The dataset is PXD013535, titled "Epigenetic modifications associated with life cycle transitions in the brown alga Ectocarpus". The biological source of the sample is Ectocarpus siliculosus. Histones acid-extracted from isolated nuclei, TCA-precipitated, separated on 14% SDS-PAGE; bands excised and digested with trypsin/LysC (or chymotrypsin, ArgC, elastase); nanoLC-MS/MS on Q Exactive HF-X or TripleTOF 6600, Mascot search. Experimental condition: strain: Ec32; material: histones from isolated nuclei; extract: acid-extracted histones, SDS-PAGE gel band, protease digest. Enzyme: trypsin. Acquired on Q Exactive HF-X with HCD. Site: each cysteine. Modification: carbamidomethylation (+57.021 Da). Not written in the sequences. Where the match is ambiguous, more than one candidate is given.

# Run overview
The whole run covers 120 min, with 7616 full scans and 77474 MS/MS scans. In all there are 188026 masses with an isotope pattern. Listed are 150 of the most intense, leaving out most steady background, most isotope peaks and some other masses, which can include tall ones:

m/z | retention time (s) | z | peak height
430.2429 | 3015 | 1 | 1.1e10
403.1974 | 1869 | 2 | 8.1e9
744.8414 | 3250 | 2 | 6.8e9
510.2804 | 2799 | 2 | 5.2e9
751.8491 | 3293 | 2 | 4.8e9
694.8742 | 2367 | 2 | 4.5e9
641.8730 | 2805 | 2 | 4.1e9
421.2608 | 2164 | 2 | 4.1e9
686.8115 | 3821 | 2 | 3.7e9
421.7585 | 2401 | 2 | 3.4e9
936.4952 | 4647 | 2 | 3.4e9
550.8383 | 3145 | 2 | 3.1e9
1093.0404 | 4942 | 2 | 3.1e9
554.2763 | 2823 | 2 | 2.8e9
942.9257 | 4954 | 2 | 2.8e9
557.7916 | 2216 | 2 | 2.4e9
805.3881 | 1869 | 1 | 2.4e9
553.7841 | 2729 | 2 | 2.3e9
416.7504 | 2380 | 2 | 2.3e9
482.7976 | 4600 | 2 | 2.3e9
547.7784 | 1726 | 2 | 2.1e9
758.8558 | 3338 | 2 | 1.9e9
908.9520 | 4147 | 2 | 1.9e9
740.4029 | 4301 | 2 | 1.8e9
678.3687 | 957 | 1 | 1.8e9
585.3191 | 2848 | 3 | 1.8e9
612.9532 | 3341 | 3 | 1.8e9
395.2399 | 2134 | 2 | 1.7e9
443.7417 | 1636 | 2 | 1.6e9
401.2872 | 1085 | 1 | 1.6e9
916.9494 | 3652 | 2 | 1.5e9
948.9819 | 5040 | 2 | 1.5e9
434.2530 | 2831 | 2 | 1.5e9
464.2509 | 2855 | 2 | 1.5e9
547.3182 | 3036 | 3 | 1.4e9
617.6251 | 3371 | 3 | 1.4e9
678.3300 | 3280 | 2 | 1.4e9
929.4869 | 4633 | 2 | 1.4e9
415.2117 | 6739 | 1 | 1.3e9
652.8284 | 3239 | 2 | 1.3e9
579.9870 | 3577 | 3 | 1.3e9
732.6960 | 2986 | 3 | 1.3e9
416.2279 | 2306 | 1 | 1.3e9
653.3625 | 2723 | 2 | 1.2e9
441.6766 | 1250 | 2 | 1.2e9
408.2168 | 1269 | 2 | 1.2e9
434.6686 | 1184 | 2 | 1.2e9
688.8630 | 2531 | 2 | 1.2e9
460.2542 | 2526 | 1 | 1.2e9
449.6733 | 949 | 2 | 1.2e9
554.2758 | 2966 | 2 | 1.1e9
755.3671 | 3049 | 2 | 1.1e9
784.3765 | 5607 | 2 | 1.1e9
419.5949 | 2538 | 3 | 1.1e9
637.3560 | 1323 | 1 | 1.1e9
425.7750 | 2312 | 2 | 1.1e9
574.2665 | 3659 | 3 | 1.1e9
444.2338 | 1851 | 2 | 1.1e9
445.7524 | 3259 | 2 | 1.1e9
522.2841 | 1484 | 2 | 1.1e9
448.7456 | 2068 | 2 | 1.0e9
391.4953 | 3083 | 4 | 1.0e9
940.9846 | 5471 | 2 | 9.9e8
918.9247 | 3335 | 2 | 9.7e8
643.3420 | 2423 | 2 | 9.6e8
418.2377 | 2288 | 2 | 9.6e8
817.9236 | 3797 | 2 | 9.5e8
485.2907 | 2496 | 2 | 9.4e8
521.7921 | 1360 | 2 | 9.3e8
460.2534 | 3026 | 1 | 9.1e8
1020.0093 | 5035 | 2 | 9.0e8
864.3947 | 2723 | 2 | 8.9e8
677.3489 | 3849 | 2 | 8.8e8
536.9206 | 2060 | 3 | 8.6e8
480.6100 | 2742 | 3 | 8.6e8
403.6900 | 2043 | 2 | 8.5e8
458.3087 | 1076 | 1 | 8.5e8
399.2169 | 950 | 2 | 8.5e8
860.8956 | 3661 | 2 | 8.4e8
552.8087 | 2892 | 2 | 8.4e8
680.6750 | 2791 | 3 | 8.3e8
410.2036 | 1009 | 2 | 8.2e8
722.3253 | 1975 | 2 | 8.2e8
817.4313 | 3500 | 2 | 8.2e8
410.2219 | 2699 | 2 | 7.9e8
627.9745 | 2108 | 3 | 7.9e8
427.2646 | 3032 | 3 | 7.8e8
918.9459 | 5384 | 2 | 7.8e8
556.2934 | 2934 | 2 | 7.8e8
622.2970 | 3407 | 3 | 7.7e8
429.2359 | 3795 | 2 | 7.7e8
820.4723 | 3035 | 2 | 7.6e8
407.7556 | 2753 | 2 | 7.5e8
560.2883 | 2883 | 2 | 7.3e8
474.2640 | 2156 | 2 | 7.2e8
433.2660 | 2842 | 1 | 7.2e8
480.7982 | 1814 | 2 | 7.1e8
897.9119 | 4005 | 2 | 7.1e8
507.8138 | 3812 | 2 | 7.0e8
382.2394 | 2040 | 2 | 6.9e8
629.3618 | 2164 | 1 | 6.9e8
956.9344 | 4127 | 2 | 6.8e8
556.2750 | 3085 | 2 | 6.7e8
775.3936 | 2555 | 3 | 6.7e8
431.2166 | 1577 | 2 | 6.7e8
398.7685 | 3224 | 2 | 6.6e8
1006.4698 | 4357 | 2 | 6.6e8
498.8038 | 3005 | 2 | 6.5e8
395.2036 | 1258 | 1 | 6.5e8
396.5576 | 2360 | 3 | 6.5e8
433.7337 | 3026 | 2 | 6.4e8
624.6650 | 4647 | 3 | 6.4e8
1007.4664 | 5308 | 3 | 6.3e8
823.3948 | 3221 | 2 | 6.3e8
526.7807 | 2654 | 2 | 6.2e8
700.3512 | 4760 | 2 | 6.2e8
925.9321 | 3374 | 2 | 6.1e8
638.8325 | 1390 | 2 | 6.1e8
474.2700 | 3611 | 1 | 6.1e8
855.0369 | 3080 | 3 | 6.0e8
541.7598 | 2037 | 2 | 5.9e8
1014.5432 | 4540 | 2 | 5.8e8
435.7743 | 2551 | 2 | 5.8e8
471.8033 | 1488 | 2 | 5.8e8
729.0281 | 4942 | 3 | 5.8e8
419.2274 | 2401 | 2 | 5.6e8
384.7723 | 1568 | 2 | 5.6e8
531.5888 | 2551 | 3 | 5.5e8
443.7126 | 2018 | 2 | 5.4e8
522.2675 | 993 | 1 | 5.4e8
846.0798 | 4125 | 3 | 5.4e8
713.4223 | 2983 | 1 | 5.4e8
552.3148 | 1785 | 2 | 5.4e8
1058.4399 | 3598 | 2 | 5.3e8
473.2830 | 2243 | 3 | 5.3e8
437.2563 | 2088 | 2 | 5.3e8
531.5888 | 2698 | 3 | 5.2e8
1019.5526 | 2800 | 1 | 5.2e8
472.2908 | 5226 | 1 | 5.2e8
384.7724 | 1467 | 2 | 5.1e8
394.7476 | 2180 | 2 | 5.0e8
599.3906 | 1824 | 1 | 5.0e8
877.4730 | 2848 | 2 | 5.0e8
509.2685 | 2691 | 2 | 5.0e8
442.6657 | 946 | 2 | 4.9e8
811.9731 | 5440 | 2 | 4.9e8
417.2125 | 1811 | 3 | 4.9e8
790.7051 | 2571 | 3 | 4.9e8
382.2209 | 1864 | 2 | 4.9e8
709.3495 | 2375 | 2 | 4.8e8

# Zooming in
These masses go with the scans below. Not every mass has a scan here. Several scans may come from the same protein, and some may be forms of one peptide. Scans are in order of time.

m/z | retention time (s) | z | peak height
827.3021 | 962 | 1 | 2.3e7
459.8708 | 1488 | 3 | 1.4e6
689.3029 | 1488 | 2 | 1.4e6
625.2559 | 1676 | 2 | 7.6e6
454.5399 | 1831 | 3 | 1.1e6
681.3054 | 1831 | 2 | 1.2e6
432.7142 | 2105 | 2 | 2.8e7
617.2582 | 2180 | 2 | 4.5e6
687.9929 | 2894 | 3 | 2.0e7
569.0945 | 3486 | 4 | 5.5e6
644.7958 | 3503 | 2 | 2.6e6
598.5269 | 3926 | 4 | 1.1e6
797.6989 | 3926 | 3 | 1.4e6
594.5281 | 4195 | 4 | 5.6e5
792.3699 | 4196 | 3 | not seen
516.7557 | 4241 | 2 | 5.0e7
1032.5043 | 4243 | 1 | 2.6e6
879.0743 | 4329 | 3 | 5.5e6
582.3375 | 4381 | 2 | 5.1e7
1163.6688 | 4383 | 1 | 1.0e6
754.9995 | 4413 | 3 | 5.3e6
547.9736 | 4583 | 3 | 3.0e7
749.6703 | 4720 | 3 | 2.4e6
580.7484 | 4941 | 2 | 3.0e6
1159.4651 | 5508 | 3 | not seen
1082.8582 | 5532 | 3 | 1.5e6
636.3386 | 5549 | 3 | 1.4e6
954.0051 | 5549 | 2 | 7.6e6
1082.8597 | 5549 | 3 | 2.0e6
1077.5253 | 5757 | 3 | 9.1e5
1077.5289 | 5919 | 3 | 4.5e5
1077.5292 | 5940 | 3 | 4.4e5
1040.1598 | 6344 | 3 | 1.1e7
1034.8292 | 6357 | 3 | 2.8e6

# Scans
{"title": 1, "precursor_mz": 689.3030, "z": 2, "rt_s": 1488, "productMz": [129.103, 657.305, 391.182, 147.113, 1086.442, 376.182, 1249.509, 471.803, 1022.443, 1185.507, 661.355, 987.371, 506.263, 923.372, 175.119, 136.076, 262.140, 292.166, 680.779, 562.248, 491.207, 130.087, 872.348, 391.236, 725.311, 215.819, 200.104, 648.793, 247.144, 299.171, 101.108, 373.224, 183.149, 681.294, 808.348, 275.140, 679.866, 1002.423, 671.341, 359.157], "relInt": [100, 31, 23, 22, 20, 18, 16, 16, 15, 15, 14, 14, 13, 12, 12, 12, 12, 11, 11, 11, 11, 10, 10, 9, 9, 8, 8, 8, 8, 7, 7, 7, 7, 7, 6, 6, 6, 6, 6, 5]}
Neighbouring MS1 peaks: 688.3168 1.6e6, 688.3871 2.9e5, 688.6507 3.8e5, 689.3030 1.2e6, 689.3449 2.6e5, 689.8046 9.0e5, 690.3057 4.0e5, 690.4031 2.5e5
Assigned peaks: 147.113: y1; 262.140: y2; 376.182: y3; 491.207: y4; 562.248: y5; 725.311: y6; 872.348: y7; 987.371: y8; 1086.442: y9; 1249.509: y10; 292.166: b2; 391.236: b3; 506.263: b4; 1002.423: b8; 129.103: y1-H2O; 130.087: y1-NH3; 359.157: y3-NH3; 808.348: y7-CH4SO; 923.372: y8-CH4SO; 1022.443: y9-CH4SO; 1185.507: y10-CH4SO; 275.140: b2-NH3; 373.224: b3-H2O; 101.108: a1; 657.305: p-CH4SO 2+; 136.076: immonium Y
Likeliest peptide: KYVDM[Oxidation]YADNDK (0.99)

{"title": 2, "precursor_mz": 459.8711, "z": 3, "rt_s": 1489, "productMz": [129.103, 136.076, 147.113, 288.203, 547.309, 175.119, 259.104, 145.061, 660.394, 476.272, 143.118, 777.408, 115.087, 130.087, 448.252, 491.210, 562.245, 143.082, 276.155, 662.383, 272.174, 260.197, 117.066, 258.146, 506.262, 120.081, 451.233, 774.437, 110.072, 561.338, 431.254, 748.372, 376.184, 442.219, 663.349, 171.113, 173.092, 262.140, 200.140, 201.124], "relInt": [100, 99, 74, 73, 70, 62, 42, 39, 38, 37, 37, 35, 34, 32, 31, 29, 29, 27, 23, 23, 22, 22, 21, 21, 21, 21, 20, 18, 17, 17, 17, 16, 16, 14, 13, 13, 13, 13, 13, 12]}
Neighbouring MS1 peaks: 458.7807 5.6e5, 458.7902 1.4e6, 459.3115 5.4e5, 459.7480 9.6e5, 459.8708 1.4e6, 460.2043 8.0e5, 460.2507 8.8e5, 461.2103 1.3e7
Same neutral mass as scan 1, at another charge and at about the same time. Shared peaks include that scan's b4, y1, y2, y3, y4 and y5.
Assigned peaks: 147.113: y1; 262.140: y2; 376.184: y3; 491.210: y4; 562.245: y5; 506.262: b4; 129.103: y1-H2O; 130.087: y1-NH3; 136.076: immonium Y
Likeliest peptide: KYVDM[Oxidation]YADNDK (0.99)
Likely also present: SGNLATVEK, 2+, precursor 459.75. Ions: 145.061: b2; 259.104: b3; 276.155: y2; 476.272: y4; 547.309: y5; 660.394: y6; 774.437: y7

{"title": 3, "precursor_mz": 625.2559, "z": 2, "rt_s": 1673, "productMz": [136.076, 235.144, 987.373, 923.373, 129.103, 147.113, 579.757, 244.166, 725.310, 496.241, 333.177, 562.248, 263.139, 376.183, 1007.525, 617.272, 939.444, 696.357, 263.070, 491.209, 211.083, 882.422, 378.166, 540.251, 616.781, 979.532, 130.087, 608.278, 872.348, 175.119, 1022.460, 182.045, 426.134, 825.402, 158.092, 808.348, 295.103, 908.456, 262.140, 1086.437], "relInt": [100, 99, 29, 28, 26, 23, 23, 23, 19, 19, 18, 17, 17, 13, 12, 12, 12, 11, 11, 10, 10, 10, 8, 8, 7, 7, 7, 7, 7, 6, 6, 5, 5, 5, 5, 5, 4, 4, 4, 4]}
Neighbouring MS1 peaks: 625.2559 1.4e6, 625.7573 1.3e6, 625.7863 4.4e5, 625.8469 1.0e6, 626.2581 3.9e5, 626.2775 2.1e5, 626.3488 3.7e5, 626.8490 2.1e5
Relative to scan 1, the neutral mass is about 128.09 Da lighter. Shared peaks include that scan's y2, y3, y4, y5, y6, y7, y8 and y9. Shifted by that mass: scan 1's b3 to 263.139 (b2 here), b4 to 378.166 (b3 here).
Assigned peaks: 147.113: y1; 262.140: y2; 376.183: y3; 491.209: y4; 562.248: y5; 725.310: y6; 872.348: y7; 987.373: y8; 1086.437: y9; 263.139: b2; 378.166: b3; 129.103: y1-H2O; 130.087: y1-NH3; 808.348: y7-CH4SO; 923.373: y8-CH4SO; 235.144: a2; 263.070: int DM[Oxidation]; 426.134: int DM[Oxidation]Y; 136.076: immonium Y
Likeliest peptide: YVDM[Oxidation]YADNDK (0.99)

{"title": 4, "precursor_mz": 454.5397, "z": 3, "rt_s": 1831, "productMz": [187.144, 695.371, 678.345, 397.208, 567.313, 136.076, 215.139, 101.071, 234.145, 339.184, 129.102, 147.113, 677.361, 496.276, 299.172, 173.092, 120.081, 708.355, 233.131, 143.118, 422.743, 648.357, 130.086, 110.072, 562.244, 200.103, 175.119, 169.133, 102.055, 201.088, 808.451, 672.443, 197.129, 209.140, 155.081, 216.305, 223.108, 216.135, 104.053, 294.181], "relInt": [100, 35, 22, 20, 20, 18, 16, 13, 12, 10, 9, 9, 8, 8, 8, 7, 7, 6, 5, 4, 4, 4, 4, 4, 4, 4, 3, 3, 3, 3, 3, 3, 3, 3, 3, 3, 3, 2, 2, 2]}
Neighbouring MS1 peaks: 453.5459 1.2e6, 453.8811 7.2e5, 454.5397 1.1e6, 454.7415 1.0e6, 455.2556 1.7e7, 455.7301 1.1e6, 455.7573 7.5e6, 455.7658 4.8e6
Assigned peaks: 147.113: y1; 562.244: y5; 129.102: y1-H2O; 130.086: y1-NH3; 104.053: immonium M; 136.076: immonium Y
Likeliest peptide: KYVDMYADNDK (0.60); something else (0.40)
Likely also present: TLQAVYSK, 2+, precursor 455.26. Ions: 215.139: b2; 234.145: y2; 397.208: y3; 496.276: y4; 567.313: y5; 695.371: y6; 808.451: y7

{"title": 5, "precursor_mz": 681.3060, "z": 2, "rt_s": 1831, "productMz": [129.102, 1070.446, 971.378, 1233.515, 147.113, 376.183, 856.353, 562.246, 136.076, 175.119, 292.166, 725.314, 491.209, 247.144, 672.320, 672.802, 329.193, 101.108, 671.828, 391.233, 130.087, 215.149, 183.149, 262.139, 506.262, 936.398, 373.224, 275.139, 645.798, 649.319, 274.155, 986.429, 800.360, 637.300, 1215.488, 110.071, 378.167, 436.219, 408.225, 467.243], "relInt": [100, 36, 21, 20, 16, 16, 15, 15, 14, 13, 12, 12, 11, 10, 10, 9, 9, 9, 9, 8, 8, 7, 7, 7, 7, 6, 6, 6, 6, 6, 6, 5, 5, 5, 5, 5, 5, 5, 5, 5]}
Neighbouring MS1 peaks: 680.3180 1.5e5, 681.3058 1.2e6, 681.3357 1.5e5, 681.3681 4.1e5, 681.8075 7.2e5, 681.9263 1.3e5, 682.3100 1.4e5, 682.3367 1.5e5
Against scan 1, the neutral mass is about 15.99 Da lighter. Recurring here: that scan's b3, b4, y1, y2, y3, y4, y5 and y6. Shifted by that mass: scan 1's b8 to 986.429, y7 to 856.353, y8 to 971.378, y9 to 1070.446, y10 to 1233.515.
Assigned peaks: 147.113: y1; 262.139: y2; 376.183: y3; 491.209: y4; 562.246: y5; 725.314: y6; 856.353: y7; 971.378: y8; 1070.446: y9; 1233.515: y10; 292.166: b2; 391.233: b3; 506.262: b4; 637.300: b5; 800.360: b6; 986.429: b8; 1215.488: b10; 129.102: y1-H2O; 130.087: y1-NH3; 274.155: b2-H2O; 275.139: b2-NH3; 373.224: b3-H2O; 101.108: a1; 378.167: int YVD; 136.076: immonium Y
Likeliest peptide: KYVDMYADNDK (0.99)

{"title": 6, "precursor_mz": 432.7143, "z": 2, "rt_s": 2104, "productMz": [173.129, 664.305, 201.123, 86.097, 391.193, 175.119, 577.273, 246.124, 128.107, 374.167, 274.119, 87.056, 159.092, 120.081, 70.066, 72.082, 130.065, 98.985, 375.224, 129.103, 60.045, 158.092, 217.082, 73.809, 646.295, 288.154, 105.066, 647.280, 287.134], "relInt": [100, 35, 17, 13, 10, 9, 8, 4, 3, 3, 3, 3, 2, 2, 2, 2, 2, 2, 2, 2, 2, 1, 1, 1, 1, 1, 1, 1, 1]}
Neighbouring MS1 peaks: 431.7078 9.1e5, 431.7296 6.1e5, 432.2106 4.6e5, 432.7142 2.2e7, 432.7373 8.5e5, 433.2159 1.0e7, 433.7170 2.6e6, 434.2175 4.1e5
Assigned peaks: 175.119: y1; 391.193: y3; 577.273: y4; 664.305: y5; 201.123: b2; 288.154: b3; 158.092: y1-NH3; 287.134: y2-NH3; 374.167: y3-NH3; 646.295: y5-H2O; 647.280: y5-NH3; 60.045: a1; 173.129: a2; 217.082: int SE; 246.124: int SW-CO; 274.119: int SW; 86.097: immonium L/I; 159.092: immonium W
Likeliest peptide: SISWSER (0.60); something else (0.40)

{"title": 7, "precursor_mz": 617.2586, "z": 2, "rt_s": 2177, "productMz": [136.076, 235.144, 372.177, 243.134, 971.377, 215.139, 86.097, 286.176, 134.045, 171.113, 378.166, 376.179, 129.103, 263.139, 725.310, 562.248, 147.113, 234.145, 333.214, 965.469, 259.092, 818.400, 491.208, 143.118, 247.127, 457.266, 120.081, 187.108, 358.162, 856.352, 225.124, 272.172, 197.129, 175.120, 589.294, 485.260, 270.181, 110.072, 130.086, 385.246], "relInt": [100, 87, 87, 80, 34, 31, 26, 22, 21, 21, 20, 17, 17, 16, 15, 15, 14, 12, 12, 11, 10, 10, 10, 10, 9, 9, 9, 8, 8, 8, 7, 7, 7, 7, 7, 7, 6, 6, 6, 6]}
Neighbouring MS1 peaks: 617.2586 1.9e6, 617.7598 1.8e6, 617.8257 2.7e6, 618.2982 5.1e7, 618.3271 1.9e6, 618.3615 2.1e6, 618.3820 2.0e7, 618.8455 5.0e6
Relative to scan 3, this peptide measures about 15.99 Da lighter. Recurring here: that scan's b2, b3, y1, y3, y4, y5 and y6. Shifted by that mass: that scan's y7 to 856.352, y8 to 971.377.
Assigned peaks: 147.113: y1; 376.179: y3; 491.208: y4; 562.248: y5; 725.310: y6; 856.352: y7; 971.377: y8; 263.139: b2; 378.166: b3; 129.103: y1-H2O; 130.086: y1-NH3; 235.144: a2; 136.076: immonium Y
Likeliest peptide: YVDMYADNDK (0.99)
Likely also present: VAVFTQGANAEK, 2+, precursor 617.83. Ions: 171.113: b2; 270.181: b3; 589.294: y6; 818.400: y8; 965.469: y9

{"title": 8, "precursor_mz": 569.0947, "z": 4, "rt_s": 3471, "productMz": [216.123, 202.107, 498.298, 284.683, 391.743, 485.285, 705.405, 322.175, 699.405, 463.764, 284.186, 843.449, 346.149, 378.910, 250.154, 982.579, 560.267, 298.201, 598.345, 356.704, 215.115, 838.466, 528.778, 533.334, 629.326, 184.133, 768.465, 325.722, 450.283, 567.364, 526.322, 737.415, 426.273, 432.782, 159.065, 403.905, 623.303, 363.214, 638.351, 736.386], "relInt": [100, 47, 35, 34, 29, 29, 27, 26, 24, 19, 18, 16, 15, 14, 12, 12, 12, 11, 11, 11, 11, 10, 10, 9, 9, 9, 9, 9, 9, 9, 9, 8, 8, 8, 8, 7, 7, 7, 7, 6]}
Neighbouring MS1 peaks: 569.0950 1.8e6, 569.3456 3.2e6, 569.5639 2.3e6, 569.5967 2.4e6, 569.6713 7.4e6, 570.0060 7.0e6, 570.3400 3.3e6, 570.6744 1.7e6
Assigned peaks: nothing assigned
Likeliest peptide: unknown

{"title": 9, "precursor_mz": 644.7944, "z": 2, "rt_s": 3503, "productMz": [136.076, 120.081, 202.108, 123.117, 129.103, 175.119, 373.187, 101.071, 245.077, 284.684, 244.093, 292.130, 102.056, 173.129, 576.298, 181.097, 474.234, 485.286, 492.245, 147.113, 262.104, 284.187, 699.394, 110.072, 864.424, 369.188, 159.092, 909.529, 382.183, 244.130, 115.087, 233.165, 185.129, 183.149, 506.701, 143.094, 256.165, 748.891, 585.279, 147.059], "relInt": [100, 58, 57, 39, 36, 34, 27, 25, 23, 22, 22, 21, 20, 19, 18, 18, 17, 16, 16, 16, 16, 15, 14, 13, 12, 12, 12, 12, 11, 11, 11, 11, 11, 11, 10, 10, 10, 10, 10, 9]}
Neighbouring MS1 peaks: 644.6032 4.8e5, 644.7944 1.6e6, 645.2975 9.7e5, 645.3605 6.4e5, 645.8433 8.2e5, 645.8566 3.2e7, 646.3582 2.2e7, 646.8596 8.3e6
Assigned peaks: 262.104: y2; 244.130: b2; 492.245: b4; 864.424: b7; 244.093: y2-H2O; 245.077: y2-NH3; 373.187: b3-H2O; 474.234: b4-H2O; 101.071: immonium Q; 120.081: immonium F; 136.076: immonium Y
Likeliest peptide: KDFTPFQYQD (0.80); something else (0.20)

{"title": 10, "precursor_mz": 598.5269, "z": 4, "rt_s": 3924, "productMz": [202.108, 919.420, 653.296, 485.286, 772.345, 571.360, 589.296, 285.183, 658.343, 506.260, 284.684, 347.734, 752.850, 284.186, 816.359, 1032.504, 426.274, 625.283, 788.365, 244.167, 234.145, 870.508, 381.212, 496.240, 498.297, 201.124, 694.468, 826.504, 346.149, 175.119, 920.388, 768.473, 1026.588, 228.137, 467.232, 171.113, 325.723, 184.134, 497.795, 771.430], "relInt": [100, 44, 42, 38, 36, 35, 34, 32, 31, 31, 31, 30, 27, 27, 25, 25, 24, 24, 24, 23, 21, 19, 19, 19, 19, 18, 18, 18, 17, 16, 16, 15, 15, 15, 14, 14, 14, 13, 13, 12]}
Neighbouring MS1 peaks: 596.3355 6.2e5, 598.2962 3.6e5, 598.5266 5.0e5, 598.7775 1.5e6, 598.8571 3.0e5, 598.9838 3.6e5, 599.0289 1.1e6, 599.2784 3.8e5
Assigned peaks: 234.145: y2; 381.212: y3; 496.240: y4; 625.283: y5; 772.345: y6; 919.420: y7; 1032.504: y8; 752.850: y12 2+; 788.365: y13 2+; 506.260: b4; 653.296: b5; 816.359: b6; 589.296: b5-CH4SO
Likeliest peptide: KYVDM[Oxidation]YADNDKLFFEDFSK (0.99)

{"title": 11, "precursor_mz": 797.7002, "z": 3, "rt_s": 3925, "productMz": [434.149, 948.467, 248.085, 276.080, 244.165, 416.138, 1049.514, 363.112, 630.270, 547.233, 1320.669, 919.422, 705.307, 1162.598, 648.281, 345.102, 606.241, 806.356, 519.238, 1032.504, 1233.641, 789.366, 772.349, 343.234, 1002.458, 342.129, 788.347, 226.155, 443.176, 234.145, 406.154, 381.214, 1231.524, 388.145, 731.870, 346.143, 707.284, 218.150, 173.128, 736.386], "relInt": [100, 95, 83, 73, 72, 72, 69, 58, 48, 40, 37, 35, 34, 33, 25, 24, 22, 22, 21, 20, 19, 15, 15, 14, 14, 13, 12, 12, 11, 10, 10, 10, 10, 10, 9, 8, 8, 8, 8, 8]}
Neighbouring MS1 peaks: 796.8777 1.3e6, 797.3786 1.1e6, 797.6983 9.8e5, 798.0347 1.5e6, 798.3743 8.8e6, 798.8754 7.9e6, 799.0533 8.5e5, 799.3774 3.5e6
Same neutral mass as scan 10, at another charge and at about the same time. The peaks in common include that scan's y2, y3, y6, y7 and y8.
Assigned peaks: 234.145: y2; 381.214: y3; 772.349: y6; 919.422: y7; 1032.504: y8
Likeliest peptide: KYVDM[Oxidation]YADNDKLFFEDFSK (0.90)

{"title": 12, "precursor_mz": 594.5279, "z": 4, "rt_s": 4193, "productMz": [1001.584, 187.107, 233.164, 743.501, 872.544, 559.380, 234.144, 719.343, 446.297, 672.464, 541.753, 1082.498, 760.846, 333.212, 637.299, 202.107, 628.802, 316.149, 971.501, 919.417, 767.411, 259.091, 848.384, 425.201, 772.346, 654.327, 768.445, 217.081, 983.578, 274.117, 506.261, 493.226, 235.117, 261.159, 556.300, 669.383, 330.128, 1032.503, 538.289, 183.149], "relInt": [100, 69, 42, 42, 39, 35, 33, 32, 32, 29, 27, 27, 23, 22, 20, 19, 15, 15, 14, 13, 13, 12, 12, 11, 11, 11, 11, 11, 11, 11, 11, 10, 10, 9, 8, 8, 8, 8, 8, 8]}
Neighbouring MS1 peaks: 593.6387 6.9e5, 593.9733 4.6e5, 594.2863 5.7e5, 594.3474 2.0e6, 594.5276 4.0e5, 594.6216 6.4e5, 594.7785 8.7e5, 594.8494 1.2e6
Against scan 10, this peptide measures about 16.00 Da lighter. Shared peaks include scan 10's b4, y2, y6, y7 and y8. Shifted by that mass: scan 10's b5 to 637.299.
Assigned peaks: 234.144: y2; 772.346: y6; 919.417: y7; 1032.503: y8; 506.261: b4; 637.299: b5
Likeliest peptide: KYVDMYADNDKLFFEDFSK (0.90)

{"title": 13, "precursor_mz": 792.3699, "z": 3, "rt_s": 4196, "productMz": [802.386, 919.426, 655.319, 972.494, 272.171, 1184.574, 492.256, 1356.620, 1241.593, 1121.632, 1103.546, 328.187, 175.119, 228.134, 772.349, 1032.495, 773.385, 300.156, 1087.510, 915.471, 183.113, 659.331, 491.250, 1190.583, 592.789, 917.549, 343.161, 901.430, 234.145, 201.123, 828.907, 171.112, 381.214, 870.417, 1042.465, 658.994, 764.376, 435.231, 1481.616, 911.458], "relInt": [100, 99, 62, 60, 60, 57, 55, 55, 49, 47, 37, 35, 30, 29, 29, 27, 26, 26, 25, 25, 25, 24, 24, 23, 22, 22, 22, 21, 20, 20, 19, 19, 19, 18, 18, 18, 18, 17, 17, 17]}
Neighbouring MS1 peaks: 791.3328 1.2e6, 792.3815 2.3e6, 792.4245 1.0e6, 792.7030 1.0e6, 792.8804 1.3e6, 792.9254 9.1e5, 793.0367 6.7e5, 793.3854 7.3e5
Same neutral mass as scan 12, at another charge and at about the same time. The peaks in common include that scan's y2, y6, y7 and y8.
Assigned peaks: 234.145: y2; 381.214: y3; 772.349: y6; 919.426: y7; 1032.495: y8; 1042.465: y17 2+; 802.386: b13 2+
Likeliest peptide: KYVDMYADNDKLFFEDFSK (0.90)

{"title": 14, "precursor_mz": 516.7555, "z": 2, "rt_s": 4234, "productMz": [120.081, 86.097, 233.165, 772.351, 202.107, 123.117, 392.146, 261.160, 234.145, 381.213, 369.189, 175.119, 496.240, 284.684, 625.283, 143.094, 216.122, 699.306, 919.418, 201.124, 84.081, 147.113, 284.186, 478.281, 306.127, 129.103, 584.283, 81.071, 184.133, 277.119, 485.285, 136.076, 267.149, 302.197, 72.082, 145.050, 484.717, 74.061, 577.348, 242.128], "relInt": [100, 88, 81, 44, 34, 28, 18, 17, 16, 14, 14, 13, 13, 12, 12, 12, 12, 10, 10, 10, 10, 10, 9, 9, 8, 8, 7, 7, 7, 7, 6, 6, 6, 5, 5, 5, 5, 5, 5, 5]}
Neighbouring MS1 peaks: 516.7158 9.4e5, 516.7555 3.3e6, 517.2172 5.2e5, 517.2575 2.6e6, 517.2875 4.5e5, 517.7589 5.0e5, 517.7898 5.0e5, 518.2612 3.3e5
Compared with scan 12, the neutral mass is about 1342.59 Da lighter. The peaks in common include that scan's y2, y6 and y7.
Assigned peaks: 147.113: y1; 234.145: y2; 381.213: y3; 496.240: y4; 625.283: y5; 772.351: y6; 919.418: y7; 261.160: b2; 129.103: y1-H2O; 233.165: a2; 277.119: int FE; 392.146: int FED; 84.081: immonium K-NH3; 86.097: immonium L/I; 120.081: immonium F
Likeliest peptide: LFFEDFSK (0.99)

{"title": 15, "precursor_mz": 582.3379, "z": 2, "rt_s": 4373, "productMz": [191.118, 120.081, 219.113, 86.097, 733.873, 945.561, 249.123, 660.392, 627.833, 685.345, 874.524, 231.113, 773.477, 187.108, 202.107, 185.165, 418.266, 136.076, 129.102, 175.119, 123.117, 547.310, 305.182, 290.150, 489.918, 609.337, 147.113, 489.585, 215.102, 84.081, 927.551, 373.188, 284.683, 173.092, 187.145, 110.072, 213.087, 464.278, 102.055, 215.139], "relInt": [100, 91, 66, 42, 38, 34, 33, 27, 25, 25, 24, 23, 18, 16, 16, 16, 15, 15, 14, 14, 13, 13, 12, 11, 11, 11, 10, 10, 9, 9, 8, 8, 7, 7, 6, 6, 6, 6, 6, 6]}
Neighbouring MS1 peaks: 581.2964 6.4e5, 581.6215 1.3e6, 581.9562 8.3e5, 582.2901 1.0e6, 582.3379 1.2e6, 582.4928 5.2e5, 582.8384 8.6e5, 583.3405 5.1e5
Assigned peaks: 147.113: y1; 305.182: y3; 418.266: y4; 547.310: y5; 660.392: y6; 773.477: y7; 874.524: y8; 945.561: y9; 219.113: b2; 290.150: b3; 129.102: y1-H2O; 927.551: y9-H2O; 464.278: y9-H2O 2+; 373.188: b4-H2O; 191.118: a2; 173.092: int AT; 187.145: int TL-CO; 215.139: int TL; 84.081: immonium K-NH3; 86.097: immonium L/I; 102.055: immonium E; 120.081: immonium F
Likeliest peptide: AFATLLELGTK (0.99)

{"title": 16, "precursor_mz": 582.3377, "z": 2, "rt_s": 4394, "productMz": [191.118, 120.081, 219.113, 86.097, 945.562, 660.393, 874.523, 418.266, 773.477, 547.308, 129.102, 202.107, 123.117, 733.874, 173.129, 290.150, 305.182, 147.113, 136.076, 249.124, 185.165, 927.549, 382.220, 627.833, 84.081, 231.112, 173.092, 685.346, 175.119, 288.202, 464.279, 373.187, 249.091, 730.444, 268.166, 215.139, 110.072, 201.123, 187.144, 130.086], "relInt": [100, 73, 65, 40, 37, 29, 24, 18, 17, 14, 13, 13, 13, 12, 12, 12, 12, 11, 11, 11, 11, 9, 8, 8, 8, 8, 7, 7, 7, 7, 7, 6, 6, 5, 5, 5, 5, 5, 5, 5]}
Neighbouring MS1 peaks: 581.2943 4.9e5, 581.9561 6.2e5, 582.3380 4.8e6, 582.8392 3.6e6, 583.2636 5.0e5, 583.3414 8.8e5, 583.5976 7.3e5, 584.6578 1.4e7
Same precursor as scan 15 and at about the same time. Shared peaks include scan 15's y1, y3, y4, y5, y6, y7, y8 and y9.
Assigned peaks: 147.113: y1; 305.182: y3; 418.266: y4; 547.308: y5; 660.393: y6; 773.477: y7; 874.523: y8; 945.562: y9; 219.113: b2; 290.150: b3; 129.102: y1-H2O; 130.086: y1-NH3; 927.549: y9-H2O; 464.279: y9-H2O 2+; 373.187: b4-H2O; 191.118: a2; 173.092: int AT; 187.144: int TL-CO; 215.139: int TL; 84.081: immonium K-NH3; 86.097: immonium L/I; 120.081: immonium F
Likeliest peptide: AFATLLELGTK (0.99)

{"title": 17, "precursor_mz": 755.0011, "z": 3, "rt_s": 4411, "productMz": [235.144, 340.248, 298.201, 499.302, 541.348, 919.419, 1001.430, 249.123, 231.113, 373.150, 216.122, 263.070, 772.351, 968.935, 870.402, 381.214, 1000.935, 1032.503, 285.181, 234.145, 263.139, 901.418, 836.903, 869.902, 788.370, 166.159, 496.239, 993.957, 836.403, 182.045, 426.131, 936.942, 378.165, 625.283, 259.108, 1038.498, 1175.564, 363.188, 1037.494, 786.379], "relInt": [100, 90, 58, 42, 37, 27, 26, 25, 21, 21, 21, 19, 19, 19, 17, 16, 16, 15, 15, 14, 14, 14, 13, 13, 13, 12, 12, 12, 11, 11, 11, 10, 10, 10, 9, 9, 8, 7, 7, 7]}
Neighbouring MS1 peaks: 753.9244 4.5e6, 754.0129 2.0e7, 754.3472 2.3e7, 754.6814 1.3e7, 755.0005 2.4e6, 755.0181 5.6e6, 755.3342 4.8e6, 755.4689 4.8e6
Relative to scan 10, this peptide measures about 128.10 Da lighter. The peaks in common include that scan's y2, y3, y4, y5, y6, y7, y8 and y13 2+. Moved by the same mass: that scan's b4 to 378.165 (b3 here).
Assigned peaks: 234.145: y2; 381.214: y3; 496.239: y4; 625.283: y5; 772.351: y6; 919.419: y7; 1032.503: y8; 788.370: y13 2+; 869.902: y14 2+; 1000.935: y16 2+; 263.139: b2; 378.165: b3; 968.935: y16-CH4SO 2+; 235.144: a2; 426.131: int DM[Oxidation]Y; 870.402: y14 2+ M+1; 1001.430: y16 2+ M+1
Likeliest peptide: YVDM[Oxidation]YADNDKLFFEDFSK (0.99)

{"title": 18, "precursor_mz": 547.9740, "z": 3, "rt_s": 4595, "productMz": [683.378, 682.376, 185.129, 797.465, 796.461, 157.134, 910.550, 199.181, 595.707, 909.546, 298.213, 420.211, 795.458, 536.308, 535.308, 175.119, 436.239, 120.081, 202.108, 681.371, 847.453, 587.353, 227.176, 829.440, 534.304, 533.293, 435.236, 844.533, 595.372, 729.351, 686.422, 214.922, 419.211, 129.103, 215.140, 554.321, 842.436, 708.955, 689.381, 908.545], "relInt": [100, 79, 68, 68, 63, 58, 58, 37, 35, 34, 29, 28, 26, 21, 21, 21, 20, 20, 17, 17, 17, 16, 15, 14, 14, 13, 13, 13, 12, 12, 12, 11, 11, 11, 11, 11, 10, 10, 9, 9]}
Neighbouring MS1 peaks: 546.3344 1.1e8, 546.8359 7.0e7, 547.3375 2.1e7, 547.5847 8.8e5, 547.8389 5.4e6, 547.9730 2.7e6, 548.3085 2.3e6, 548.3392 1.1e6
Assigned peaks: nothing assigned
Likeliest peptide: unidentified

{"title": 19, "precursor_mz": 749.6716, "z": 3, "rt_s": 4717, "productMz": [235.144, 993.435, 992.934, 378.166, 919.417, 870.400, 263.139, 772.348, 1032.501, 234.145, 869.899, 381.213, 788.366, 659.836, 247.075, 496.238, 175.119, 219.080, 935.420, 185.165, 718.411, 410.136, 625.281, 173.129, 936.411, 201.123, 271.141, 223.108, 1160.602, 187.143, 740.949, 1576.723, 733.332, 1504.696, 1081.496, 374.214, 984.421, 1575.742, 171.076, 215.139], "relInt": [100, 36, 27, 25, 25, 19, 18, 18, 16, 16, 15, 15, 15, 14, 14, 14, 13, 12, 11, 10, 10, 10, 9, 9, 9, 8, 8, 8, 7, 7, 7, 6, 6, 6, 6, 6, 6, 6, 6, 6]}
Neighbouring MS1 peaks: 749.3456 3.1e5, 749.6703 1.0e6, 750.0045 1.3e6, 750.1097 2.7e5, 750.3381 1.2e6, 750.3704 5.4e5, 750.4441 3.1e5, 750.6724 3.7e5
Against scan 17, this peptide measures about 15.99 Da lighter. Shared peaks include that scan's y3, y4, y5, y6, y7, y8, y13 2+ and y14 2+. Moved by the same mass, divided by the ion's charge: scan 17's y16 2+ to 992.934.
Assigned peaks: 234.145: y2; 381.213: y3; 496.238: y4; 625.281: y5; 772.348: y6; 919.417: y7; 1032.501: y8; 1160.602: y9; 1504.696: y12; 1575.742: y13; 788.366: y13 2+; 869.899: y14 2+; 935.420: y15 2+; 992.934: y16 2+; 263.139: b2; 378.166: b3; 984.421: y16-NH3 2+; 235.144: a2; 219.080: int DM-CO; 247.075: int DM; 410.136: int DMY; 870.400: y14 2+ M+1; 993.435: y16 2+ M+1
Likeliest peptide: YVDMYADNDKLFFEDFSK (0.99)

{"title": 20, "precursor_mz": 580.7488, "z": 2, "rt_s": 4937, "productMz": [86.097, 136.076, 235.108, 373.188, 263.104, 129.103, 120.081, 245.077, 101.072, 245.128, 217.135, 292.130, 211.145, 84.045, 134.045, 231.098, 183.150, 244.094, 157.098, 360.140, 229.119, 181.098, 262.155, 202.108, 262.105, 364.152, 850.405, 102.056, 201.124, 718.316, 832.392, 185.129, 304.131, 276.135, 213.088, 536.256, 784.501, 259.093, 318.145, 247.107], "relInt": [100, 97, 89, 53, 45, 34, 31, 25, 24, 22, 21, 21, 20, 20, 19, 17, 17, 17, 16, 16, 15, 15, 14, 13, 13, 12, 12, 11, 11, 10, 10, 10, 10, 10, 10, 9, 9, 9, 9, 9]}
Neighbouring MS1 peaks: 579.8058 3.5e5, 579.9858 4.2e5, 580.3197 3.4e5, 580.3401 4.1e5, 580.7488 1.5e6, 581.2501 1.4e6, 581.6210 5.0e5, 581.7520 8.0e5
Assigned peaks: 134.045: y1; 262.105: y2; 263.104: b2; 364.152: b3; 244.094: y2-H2O; 245.077: y2-NH3; 718.316: b6-H2O; 235.108: a2; 373.188: int PFQ; 84.045: immonium Q-NH3; 101.072: immonium Q; 120.081: immonium F; 136.076: immonium Y
Likeliest peptide: DFTPFQYQD (0.95)

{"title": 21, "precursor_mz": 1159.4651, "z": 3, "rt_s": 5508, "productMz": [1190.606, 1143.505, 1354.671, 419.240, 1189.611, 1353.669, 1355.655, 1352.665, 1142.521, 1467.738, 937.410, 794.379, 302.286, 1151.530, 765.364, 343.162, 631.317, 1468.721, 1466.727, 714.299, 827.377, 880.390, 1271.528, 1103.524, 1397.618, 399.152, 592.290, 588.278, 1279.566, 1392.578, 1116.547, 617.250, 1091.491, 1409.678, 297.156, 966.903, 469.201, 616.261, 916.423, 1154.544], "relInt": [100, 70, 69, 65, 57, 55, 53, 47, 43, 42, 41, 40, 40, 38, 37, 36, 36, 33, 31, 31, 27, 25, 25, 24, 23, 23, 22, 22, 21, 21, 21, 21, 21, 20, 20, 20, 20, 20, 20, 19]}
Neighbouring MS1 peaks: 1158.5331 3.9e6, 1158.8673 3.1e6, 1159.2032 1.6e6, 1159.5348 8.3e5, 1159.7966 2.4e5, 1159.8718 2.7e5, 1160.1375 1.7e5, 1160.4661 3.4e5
Assigned peaks: nothing assigned
Likeliest peptide: no reliable match

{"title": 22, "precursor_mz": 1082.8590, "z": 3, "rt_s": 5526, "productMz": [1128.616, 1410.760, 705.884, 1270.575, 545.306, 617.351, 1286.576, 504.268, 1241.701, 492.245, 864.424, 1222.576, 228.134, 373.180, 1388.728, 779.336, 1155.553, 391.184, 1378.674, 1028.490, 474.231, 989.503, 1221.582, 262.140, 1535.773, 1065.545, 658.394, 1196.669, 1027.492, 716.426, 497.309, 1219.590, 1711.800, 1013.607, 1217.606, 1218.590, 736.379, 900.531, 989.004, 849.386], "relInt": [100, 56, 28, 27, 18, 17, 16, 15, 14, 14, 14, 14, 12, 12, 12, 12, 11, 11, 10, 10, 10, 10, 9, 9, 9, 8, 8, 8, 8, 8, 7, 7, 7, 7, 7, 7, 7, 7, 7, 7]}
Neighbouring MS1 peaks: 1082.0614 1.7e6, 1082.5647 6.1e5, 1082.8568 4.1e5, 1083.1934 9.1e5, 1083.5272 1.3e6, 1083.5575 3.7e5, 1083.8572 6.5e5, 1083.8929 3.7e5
Assigned peaks: 262.140: y2; 391.184: y3; 504.268: y4; 617.351: y5; 716.426: y6; 1128.616: y10; 1241.701: y11; 1388.728: y12; 1535.773: y13; 989.004: y18 2+; 492.245: b4; 864.424: b7; 1027.492: b8; 1155.553: b9; 1270.575: b10; 1711.800: b15; 474.231: b4-H2O; 779.336: int PFQYQD; 989.503: y18 2+ M+1; 1028.490: b8 M+1
Likeliest peptide: KDFTPFQYQDPSGSLM[Oxidation]M[Oxidation]LPSDIVLLEDK (0.99)

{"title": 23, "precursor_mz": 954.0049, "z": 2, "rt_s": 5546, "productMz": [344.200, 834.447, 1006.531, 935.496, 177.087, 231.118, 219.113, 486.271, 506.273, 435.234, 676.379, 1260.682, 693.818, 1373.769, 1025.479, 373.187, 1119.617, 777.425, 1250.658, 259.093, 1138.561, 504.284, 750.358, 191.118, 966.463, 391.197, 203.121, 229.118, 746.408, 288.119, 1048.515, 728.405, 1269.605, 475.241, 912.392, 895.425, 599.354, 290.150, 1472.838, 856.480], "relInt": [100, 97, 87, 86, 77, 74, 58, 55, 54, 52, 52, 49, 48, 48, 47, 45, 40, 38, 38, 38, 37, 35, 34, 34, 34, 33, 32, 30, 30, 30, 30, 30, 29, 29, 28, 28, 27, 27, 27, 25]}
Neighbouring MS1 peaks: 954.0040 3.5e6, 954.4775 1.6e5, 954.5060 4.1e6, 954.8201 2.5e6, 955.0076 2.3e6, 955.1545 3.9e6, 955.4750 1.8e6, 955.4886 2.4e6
Against scan 15, the neutral mass is about 743.33 Da heavier. Recurring here: that scan's b2 and b3. Moved by the same mass: that scan's y3 to 1048.515 (y10 here).
Assigned peaks: 177.087: y2; 1048.515: y10; 219.113: b2; 290.150: b3; 391.197: b4; 504.284: b5; 746.408: b7; 1260.682: b12; 1373.769: b13; 1472.838: b14; 288.119: y3-H2O; 373.187: b4-H2O; 486.271: b5-H2O; 599.354: b6-H2O; 728.405: b7-H2O; 191.118: a2
Likeliest peptide: AFATLLELGTKDLVEESA (0.99)
Likely also present: VMLMPEDKPETDLIMIATGTGIAPYR, 3+, precursor 954.82. Ions: 231.118: b2; 344.200: b3; 435.234: y3; 475.241: b4; 506.273: y4; 676.379: y6; 777.425: y7; 834.447: y8; 935.496: y9; 1006.531: y10; 1119.617: y11; 1250.658: y12

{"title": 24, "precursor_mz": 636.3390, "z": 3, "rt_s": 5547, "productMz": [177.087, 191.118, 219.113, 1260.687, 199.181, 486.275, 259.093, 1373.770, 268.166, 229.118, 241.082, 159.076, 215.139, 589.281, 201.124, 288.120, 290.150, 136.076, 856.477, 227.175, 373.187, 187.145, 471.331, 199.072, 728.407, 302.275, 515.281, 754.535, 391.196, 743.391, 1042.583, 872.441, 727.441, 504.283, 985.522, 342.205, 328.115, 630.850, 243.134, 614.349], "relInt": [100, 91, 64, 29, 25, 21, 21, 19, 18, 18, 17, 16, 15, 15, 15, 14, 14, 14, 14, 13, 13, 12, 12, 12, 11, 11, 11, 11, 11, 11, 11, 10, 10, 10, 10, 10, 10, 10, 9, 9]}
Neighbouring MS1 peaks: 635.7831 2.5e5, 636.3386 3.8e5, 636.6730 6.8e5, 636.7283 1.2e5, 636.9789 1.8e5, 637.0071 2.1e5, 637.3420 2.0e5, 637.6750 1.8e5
Same neutral mass as scan 23, at another charge and at about the same time. The peaks in common include that scan's b2, b3, b4, b5, b12, b13 and y2.
Assigned peaks: 177.087: y2; 219.113: b2; 290.150: b3; 391.196: b4; 504.283: b5; 1260.687: b12; 630.850: b12 2+; 1373.770: b13; 159.076: y2-H2O; 288.120: y3-H2O; 872.441: y8-H2O; 373.187: b4-H2O; 486.275: b5-H2O; 191.118: a2; 187.145: int TL-CO; 199.181: int LL-CO; 201.124: int DL-CO; 215.139: int TL; 227.175: int LL; 229.118: int DL; 241.082: int EE-H2O; 243.134: int LE; 259.093: int EE; 342.205: int LVE
Likeliest peptide: AFATLLELGTKDLVEESA (0.90)

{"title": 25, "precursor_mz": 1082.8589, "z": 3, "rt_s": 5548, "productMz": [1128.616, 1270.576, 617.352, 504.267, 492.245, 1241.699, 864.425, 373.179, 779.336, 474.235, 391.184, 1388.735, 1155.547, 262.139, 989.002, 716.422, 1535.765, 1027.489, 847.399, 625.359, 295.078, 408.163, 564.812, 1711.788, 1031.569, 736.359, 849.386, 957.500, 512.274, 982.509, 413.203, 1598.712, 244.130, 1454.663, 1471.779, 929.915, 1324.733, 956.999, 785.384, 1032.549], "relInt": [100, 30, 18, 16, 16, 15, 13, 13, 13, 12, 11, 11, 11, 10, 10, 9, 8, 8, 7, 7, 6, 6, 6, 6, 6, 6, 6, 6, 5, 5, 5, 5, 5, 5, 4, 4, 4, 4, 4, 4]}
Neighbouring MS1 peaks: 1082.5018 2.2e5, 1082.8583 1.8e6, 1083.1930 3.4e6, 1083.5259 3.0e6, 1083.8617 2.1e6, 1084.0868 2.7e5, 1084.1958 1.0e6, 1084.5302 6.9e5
Same precursor as scan 22 and at about the same time. The peaks in common include scan 22's y4, y5, y6, y10, y11, y12, y13 and y18 2+.
Assigned peaks: 262.139: y2; 391.184: y3; 504.267: y4; 617.352: y5; 716.422: y6; 1031.569: y9; 1128.616: y10; 564.812: y10 2+; 1241.699: y11; 1388.735: y12; 1535.765: y13; 989.002: y18 2+; 244.130: b2; 492.245: b4; 864.425: b7; 1027.489: b8; 1155.547: b9; 1270.576: b10; 1454.663: b12; 1598.712: b14; 1711.788: b15; 929.915: b16 2+; 1324.733: y12-CH4SO; 1471.779: y13-CH4SO; 956.999: y18-CH4SO 2+; 474.235: b4-H2O; 847.399: b7-NH3; 295.078: int M[Oxidation]M[Oxidation]; 408.163: int LM[Oxidation]M[Oxidation]; 413.203: int LPSD; 512.274: int PSDIV; 625.359: int PSDIVL; 779.336: int PFQYQD; 957.500: y18-CH4SO 2+ M+1
Likeliest peptide: KDFTPFQYQDPSGSLM[Oxidation]M[Oxidation]LPSDIVLLEDK (0.99)

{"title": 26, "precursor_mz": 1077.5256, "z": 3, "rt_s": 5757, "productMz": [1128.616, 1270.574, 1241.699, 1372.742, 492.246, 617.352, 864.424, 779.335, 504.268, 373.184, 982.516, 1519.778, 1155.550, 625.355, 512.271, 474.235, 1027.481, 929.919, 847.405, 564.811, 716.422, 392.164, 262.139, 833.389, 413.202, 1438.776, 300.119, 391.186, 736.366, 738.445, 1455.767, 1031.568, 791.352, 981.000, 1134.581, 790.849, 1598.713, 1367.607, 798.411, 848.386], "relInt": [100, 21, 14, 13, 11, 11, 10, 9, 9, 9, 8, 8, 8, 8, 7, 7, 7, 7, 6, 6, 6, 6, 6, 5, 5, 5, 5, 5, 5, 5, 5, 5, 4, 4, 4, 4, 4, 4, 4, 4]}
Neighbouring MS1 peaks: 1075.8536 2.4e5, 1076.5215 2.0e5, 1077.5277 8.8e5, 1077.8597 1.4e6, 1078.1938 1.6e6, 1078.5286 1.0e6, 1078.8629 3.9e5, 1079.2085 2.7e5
Relative to scan 25, the neutral mass is about 16.00 Da lighter. Shared peaks include scan 25's y3, y4, y5, y6, y9, y10, y10 2+ and y11. Shifted by that mass, divided by the ion's charge: that scan's y12 to 1372.742, y13 to 1519.778, y18 2+ to 981.000.
Assigned peaks: 262.139: y2; 391.186: y3; 504.268: y4; 617.352: y5; 716.422: y6; 1031.568: y9; 1128.616: y10; 564.811: y10 2+; 1241.699: y11; 1372.742: y12; 1519.778: y13; 981.000: y18 2+; 492.246: b4; 736.366: b6; 864.424: b7; 1027.481: b8; 1155.550: b9; 1270.574: b10; 1598.713: b14; 929.919: b16 2+; 373.184: b3-H2O; 474.235: b4-H2O; 847.405: b7-NH3; 790.849: b14-H2O 2+; 791.352: b14-NH3 2+; 300.119: int DPS; 413.202: int LPSD; 512.271: int PSDIV; 625.355: int PSDIVL; 779.335: int PFQYQD
Likeliest peptide: KDFTPFQYQDPSGSLM[Oxidation]MLPSDIVLLEDK (0.99)

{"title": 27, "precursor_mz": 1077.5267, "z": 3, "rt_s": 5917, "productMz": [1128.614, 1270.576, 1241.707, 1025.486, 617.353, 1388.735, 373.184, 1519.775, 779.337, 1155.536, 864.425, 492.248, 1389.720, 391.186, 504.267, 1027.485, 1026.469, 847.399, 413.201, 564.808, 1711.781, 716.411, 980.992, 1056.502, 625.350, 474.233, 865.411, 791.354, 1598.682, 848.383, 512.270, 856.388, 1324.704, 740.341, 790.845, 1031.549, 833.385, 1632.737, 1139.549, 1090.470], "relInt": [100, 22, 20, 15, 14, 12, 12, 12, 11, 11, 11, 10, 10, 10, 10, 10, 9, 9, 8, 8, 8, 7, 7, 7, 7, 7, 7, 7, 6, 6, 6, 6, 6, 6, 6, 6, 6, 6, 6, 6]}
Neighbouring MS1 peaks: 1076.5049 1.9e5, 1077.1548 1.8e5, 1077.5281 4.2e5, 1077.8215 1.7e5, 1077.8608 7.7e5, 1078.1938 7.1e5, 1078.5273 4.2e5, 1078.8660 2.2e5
Same precursor as scan 26, but 3 min later. A modification may sit on another residue here, which would move the fragments between the two sites. Recurring here: scan 26's y5, y6, y9, y10, y10 2+, y11, y13 and y18 2+.
Assigned peaks: 391.186: y3; 504.267: y4; 617.353: y5; 716.411: y6; 1031.549: y9; 1128.614: y10; 564.808: y10 2+; 1241.707: y11; 1388.735: y12; 1519.775: y13; 980.992: y18 2+; 492.248: b4; 864.425: b7; 1027.485: b8; 1155.536: b9; 1270.576: b10; 1598.682: b14; 1711.781: b15; 856.388: b15 2+; 373.184: b3-H2O; 474.233: b4-H2O; 847.399: b7-NH3; 790.845: b14-H2O 2+; 791.354: b14-NH3 2+; 413.201: int LPSD; 512.270: int PSDIV; 779.337: int PFQYQD
Likeliest peptide: KDFTPFQYQDPSGSLMM[Oxidation]LPSDIVLLEDK (0.95)

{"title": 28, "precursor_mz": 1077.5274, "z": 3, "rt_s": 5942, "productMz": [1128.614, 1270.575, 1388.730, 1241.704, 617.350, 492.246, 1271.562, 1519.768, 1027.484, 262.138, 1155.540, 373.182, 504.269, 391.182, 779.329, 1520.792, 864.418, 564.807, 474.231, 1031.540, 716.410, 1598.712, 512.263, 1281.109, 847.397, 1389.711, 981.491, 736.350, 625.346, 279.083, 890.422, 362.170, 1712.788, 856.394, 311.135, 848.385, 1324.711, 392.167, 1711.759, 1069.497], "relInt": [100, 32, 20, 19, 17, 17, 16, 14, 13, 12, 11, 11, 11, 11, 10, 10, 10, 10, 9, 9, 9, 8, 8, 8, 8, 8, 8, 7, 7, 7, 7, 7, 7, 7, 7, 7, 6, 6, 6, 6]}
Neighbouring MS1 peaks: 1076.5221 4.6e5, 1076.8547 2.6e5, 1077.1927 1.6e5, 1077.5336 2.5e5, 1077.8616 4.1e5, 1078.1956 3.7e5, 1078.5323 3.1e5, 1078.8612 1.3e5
Same precursor as scan 27 and at about the same time. The peaks in common include that scan's y4, y5, y6, y10, y10 2+, y11, y12 and y13.
Assigned peaks: 262.138: y2; 391.182: y3; 504.269: y4; 617.350: y5; 716.410: y6; 1128.614: y10; 564.807: y10 2+; 1241.704: y11; 1388.730: y12; 1519.768: y13; 492.246: b4; 864.418: b7; 1027.484: b8; 1155.540: b9; 1270.575: b10; 1598.712: b14; 856.394: b15 2+; 373.182: b3-H2O; 474.231: b4-H2O; 847.397: b7-NH3; 279.083: int MM[Oxidation]; 392.167: int LMM[Oxidation]; 779.329: int PFQYQD
Likeliest peptide: KDFTPFQYQDPSGSLMM[Oxidation]LPSDIVLLEDK (0.95)

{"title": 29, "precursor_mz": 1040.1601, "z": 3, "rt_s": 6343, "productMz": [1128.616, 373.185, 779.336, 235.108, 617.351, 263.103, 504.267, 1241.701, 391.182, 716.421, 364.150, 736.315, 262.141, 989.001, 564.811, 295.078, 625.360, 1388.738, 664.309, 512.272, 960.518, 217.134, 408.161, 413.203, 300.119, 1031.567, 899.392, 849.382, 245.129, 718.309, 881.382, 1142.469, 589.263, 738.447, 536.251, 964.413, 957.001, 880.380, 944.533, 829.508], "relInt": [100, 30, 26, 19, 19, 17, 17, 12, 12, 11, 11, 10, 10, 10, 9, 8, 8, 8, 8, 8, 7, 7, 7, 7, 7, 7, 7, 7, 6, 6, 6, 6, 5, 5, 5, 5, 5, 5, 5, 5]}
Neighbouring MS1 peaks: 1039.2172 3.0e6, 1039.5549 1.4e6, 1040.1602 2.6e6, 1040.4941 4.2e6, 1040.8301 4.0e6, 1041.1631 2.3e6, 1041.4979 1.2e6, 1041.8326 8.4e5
Relative to scan 26, this peptide measures about 112.10 Da lighter. The peaks in common include scan 26's y3, y4, y5, y6, y9, y10, y10 2+ and y11.
Assigned peaks: 262.141: y2; 391.182: y3; 504.267: y4; 617.351: y5; 716.421: y6; 829.508: y7; 944.533: y8; 1031.567: y9; 1128.616: y10; 564.811: y10 2+; 1241.701: y11; 1388.738: y12; 989.001: y18 2+; 263.103: b2; 364.150: b3; 899.392: b7; 957.001: y18-CH4SO 2+; 881.382: b7-H2O; 235.108: a2; 217.134: int PF-CO; 245.129: int PF; 295.078: int M[Oxidation]M[Oxidation]; 300.119: int DPS; 373.185: int PFQ; 408.161: int LM[Oxidation]M[Oxidation]; 413.203: int LPSD; 512.272: int PSDIV; 536.251: int PFQY; 589.263: int PSGSLM[Oxidation]; 625.360: int PSDIVL; 664.309: int PFQYQ; 779.336: int PFQYQD
Likeliest peptide: DFTPFQYQDPSGSLM[Oxidation]M[Oxidation]LPSDIVLLEDK (0.99)

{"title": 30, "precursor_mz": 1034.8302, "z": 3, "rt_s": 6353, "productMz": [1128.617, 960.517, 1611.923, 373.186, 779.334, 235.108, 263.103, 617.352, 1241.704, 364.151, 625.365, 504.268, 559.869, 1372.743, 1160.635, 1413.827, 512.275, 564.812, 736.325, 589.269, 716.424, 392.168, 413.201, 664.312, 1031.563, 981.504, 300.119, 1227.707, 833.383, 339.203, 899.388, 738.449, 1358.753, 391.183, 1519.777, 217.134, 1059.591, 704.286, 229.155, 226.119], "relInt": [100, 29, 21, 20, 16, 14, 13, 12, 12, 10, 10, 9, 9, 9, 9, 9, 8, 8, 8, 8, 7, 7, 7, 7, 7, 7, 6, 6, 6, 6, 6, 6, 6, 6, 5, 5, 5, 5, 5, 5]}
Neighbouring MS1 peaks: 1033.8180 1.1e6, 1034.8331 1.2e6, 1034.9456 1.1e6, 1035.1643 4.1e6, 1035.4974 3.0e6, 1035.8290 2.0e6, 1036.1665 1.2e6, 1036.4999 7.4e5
Compared with scan 29, the neutral mass is about 15.99 Da lighter. Shared peaks include scan 29's y3, y4, y5, y6, y9, y10, y10 2+ and y11. Shifted by that mass: scan 29's y12 to 1372.743.
Assigned peaks: 391.183: y3; 504.268: y4; 617.352: y5; 716.424: y6; 1031.563: y9; 1128.617: y10; 564.812: y10 2+; 1241.704: y11; 1372.743: y12; 1519.777: y13; 263.103: b2; 364.151: b3; 736.325: b6; 899.388: b7; 235.108: a2; 300.119: int DPS; 373.186: int PFQ; 392.168: int LM[Oxidation]M; 413.201: int LPSD; 512.275: int PSDIV; 589.269: int PSGSLM[Oxidation]; 664.312: int PFQYQ; 779.334: int PFQYQD
Likeliest peptide: DFTPFQYQDPSGSLM[Oxidation]MLPSDIVLLEDK (0.90); DFTPFQYQDPSGSLMM[Oxidation]LPSDIVLLEDK (0.10)
Same sequence; the site is what is uncertain.

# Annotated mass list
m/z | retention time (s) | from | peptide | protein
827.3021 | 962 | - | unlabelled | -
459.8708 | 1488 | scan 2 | KYVDM[Oxidation]YADNDK | Cytochrome c peroxidase, mitochondrial (D8LTK5)
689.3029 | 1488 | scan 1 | KYVDM[Oxidation]YADNDK | Cytochrome c peroxidase, mitochondrial (D8LTK5)
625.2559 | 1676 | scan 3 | YVDM[Oxidation]YADNDK | Cytochrome c peroxidase, mitochondrial (D8LTK5)
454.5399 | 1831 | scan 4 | KYVDMYADNDK (uncertain) | Cytochrome c peroxidase, mitochondrial (D8LTK5), if the peptide is right
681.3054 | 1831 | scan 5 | KYVDMYADNDK | Cytochrome c peroxidase, mitochondrial (D8LTK5)
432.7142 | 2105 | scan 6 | SISWSER (uncertain) | Cytochrome c peroxidase, mitochondrial (D8LTK5), if the peptide is right
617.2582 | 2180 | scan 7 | YVDMYADNDK | Cytochrome c peroxidase, mitochondrial (D8LTK5)
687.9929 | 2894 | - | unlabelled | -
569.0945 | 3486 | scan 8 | unlabelled | -
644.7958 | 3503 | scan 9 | KDFTPFQYQD (uncertain) | Cytochrome c peroxidase, mitochondrial (D8LTK5), if the peptide is right
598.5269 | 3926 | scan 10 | KYVDM[Oxidation]YADNDKLFFEDFSK | Cytochrome c peroxidase, mitochondrial (D8LTK5)
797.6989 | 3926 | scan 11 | KYVDM[Oxidation]YADNDKLFFEDFSK | Cytochrome c peroxidase, mitochondrial (D8LTK5)
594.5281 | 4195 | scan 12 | KYVDMYADNDKLFFEDFSK | Cytochrome c peroxidase, mitochondrial (D8LTK5)
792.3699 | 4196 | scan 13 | KYVDMYADNDKLFFEDFSK | Cytochrome c peroxidase, mitochondrial (D8LTK5)
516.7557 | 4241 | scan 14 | LFFEDFSK | Cytochrome c peroxidase, mitochondrial (D8LTK5)
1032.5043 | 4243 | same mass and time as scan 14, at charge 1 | LFFEDFSK | Cytochrome c peroxidase, mitochondrial (D8LTK5)
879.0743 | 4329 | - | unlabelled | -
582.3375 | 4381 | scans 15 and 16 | AFATLLELGTK | Cytochrome c peroxidase, mitochondrial (D8LTK5)
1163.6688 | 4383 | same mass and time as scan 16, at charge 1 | AFATLLELGTK | Cytochrome c peroxidase, mitochondrial (D8LTK5)
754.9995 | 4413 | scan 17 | YVDM[Oxidation]YADNDKLFFEDFSK | Cytochrome c peroxidase, mitochondrial (D8LTK5)
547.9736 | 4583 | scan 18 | unlabelled | -
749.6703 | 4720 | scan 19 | YVDMYADNDKLFFEDFSK | Cytochrome c peroxidase, mitochondrial (D8LTK5)
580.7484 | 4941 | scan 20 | DFTPFQYQD | Cytochrome c peroxidase, mitochondrial (D8LTK5)
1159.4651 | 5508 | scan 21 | unlabelled | -
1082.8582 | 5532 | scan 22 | KDFTPFQYQDPSGSLM[Oxidation]M[Oxidation]LPSDIVLLEDK | Cytochrome c peroxidase, mitochondrial (D8LTK5)
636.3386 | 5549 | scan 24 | AFATLLELGTKDLVEESA | Cytochrome c peroxidase, mitochondrial (D8LTK5)
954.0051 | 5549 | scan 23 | AFATLLELGTKDLVEESA | Cytochrome c peroxidase, mitochondrial (D8LTK5)
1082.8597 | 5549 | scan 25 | KDFTPFQYQDPSGSLM[Oxidation]M[Oxidation]LPSDIVLLEDK | Cytochrome c peroxidase, mitochondrial (D8LTK5)
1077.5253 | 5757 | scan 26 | KDFTPFQYQDPSGSLM[Oxidation]MLPSDIVLLEDK | Cytochrome c peroxidase, mitochondrial (D8LTK5)
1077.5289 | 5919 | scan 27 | KDFTPFQYQDPSGSLMM[Oxidation]LPSDIVLLEDK | Cytochrome c peroxidase, mitochondrial (D8LTK5)
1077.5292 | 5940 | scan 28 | KDFTPFQYQDPSGSLMM[Oxidation]LPSDIVLLEDK | Cytochrome c peroxidase, mitochondrial (D8LTK5)
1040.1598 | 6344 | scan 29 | DFTPFQYQDPSGSLM[Oxidation]M[Oxidation]LPSDIVLLEDK | Cytochrome c peroxidase, mitochondrial (D8LTK5)
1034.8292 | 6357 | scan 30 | DFTPFQYQDPSGSLM[Oxidation]MLPSDIVLLEDK (site uncertain) | Cytochrome c peroxidase, mitochondrial (D8LTK5)

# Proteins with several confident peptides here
- Scans 1, 2, 3, 5, 7, 10, 11, 12, 13, 14, 15, 16, 17, 19, 20, 22, 23, 24, 25, 26, 27, 28, 29 and 30: 10 peptides of Cytochrome c peroxidase, mitochondrial (Esi_0009_0009, D8LTK5). These scans cover residues 290-317 and 321-357 of its 357 residues. Scans 4, 6 and 9 may belong here too.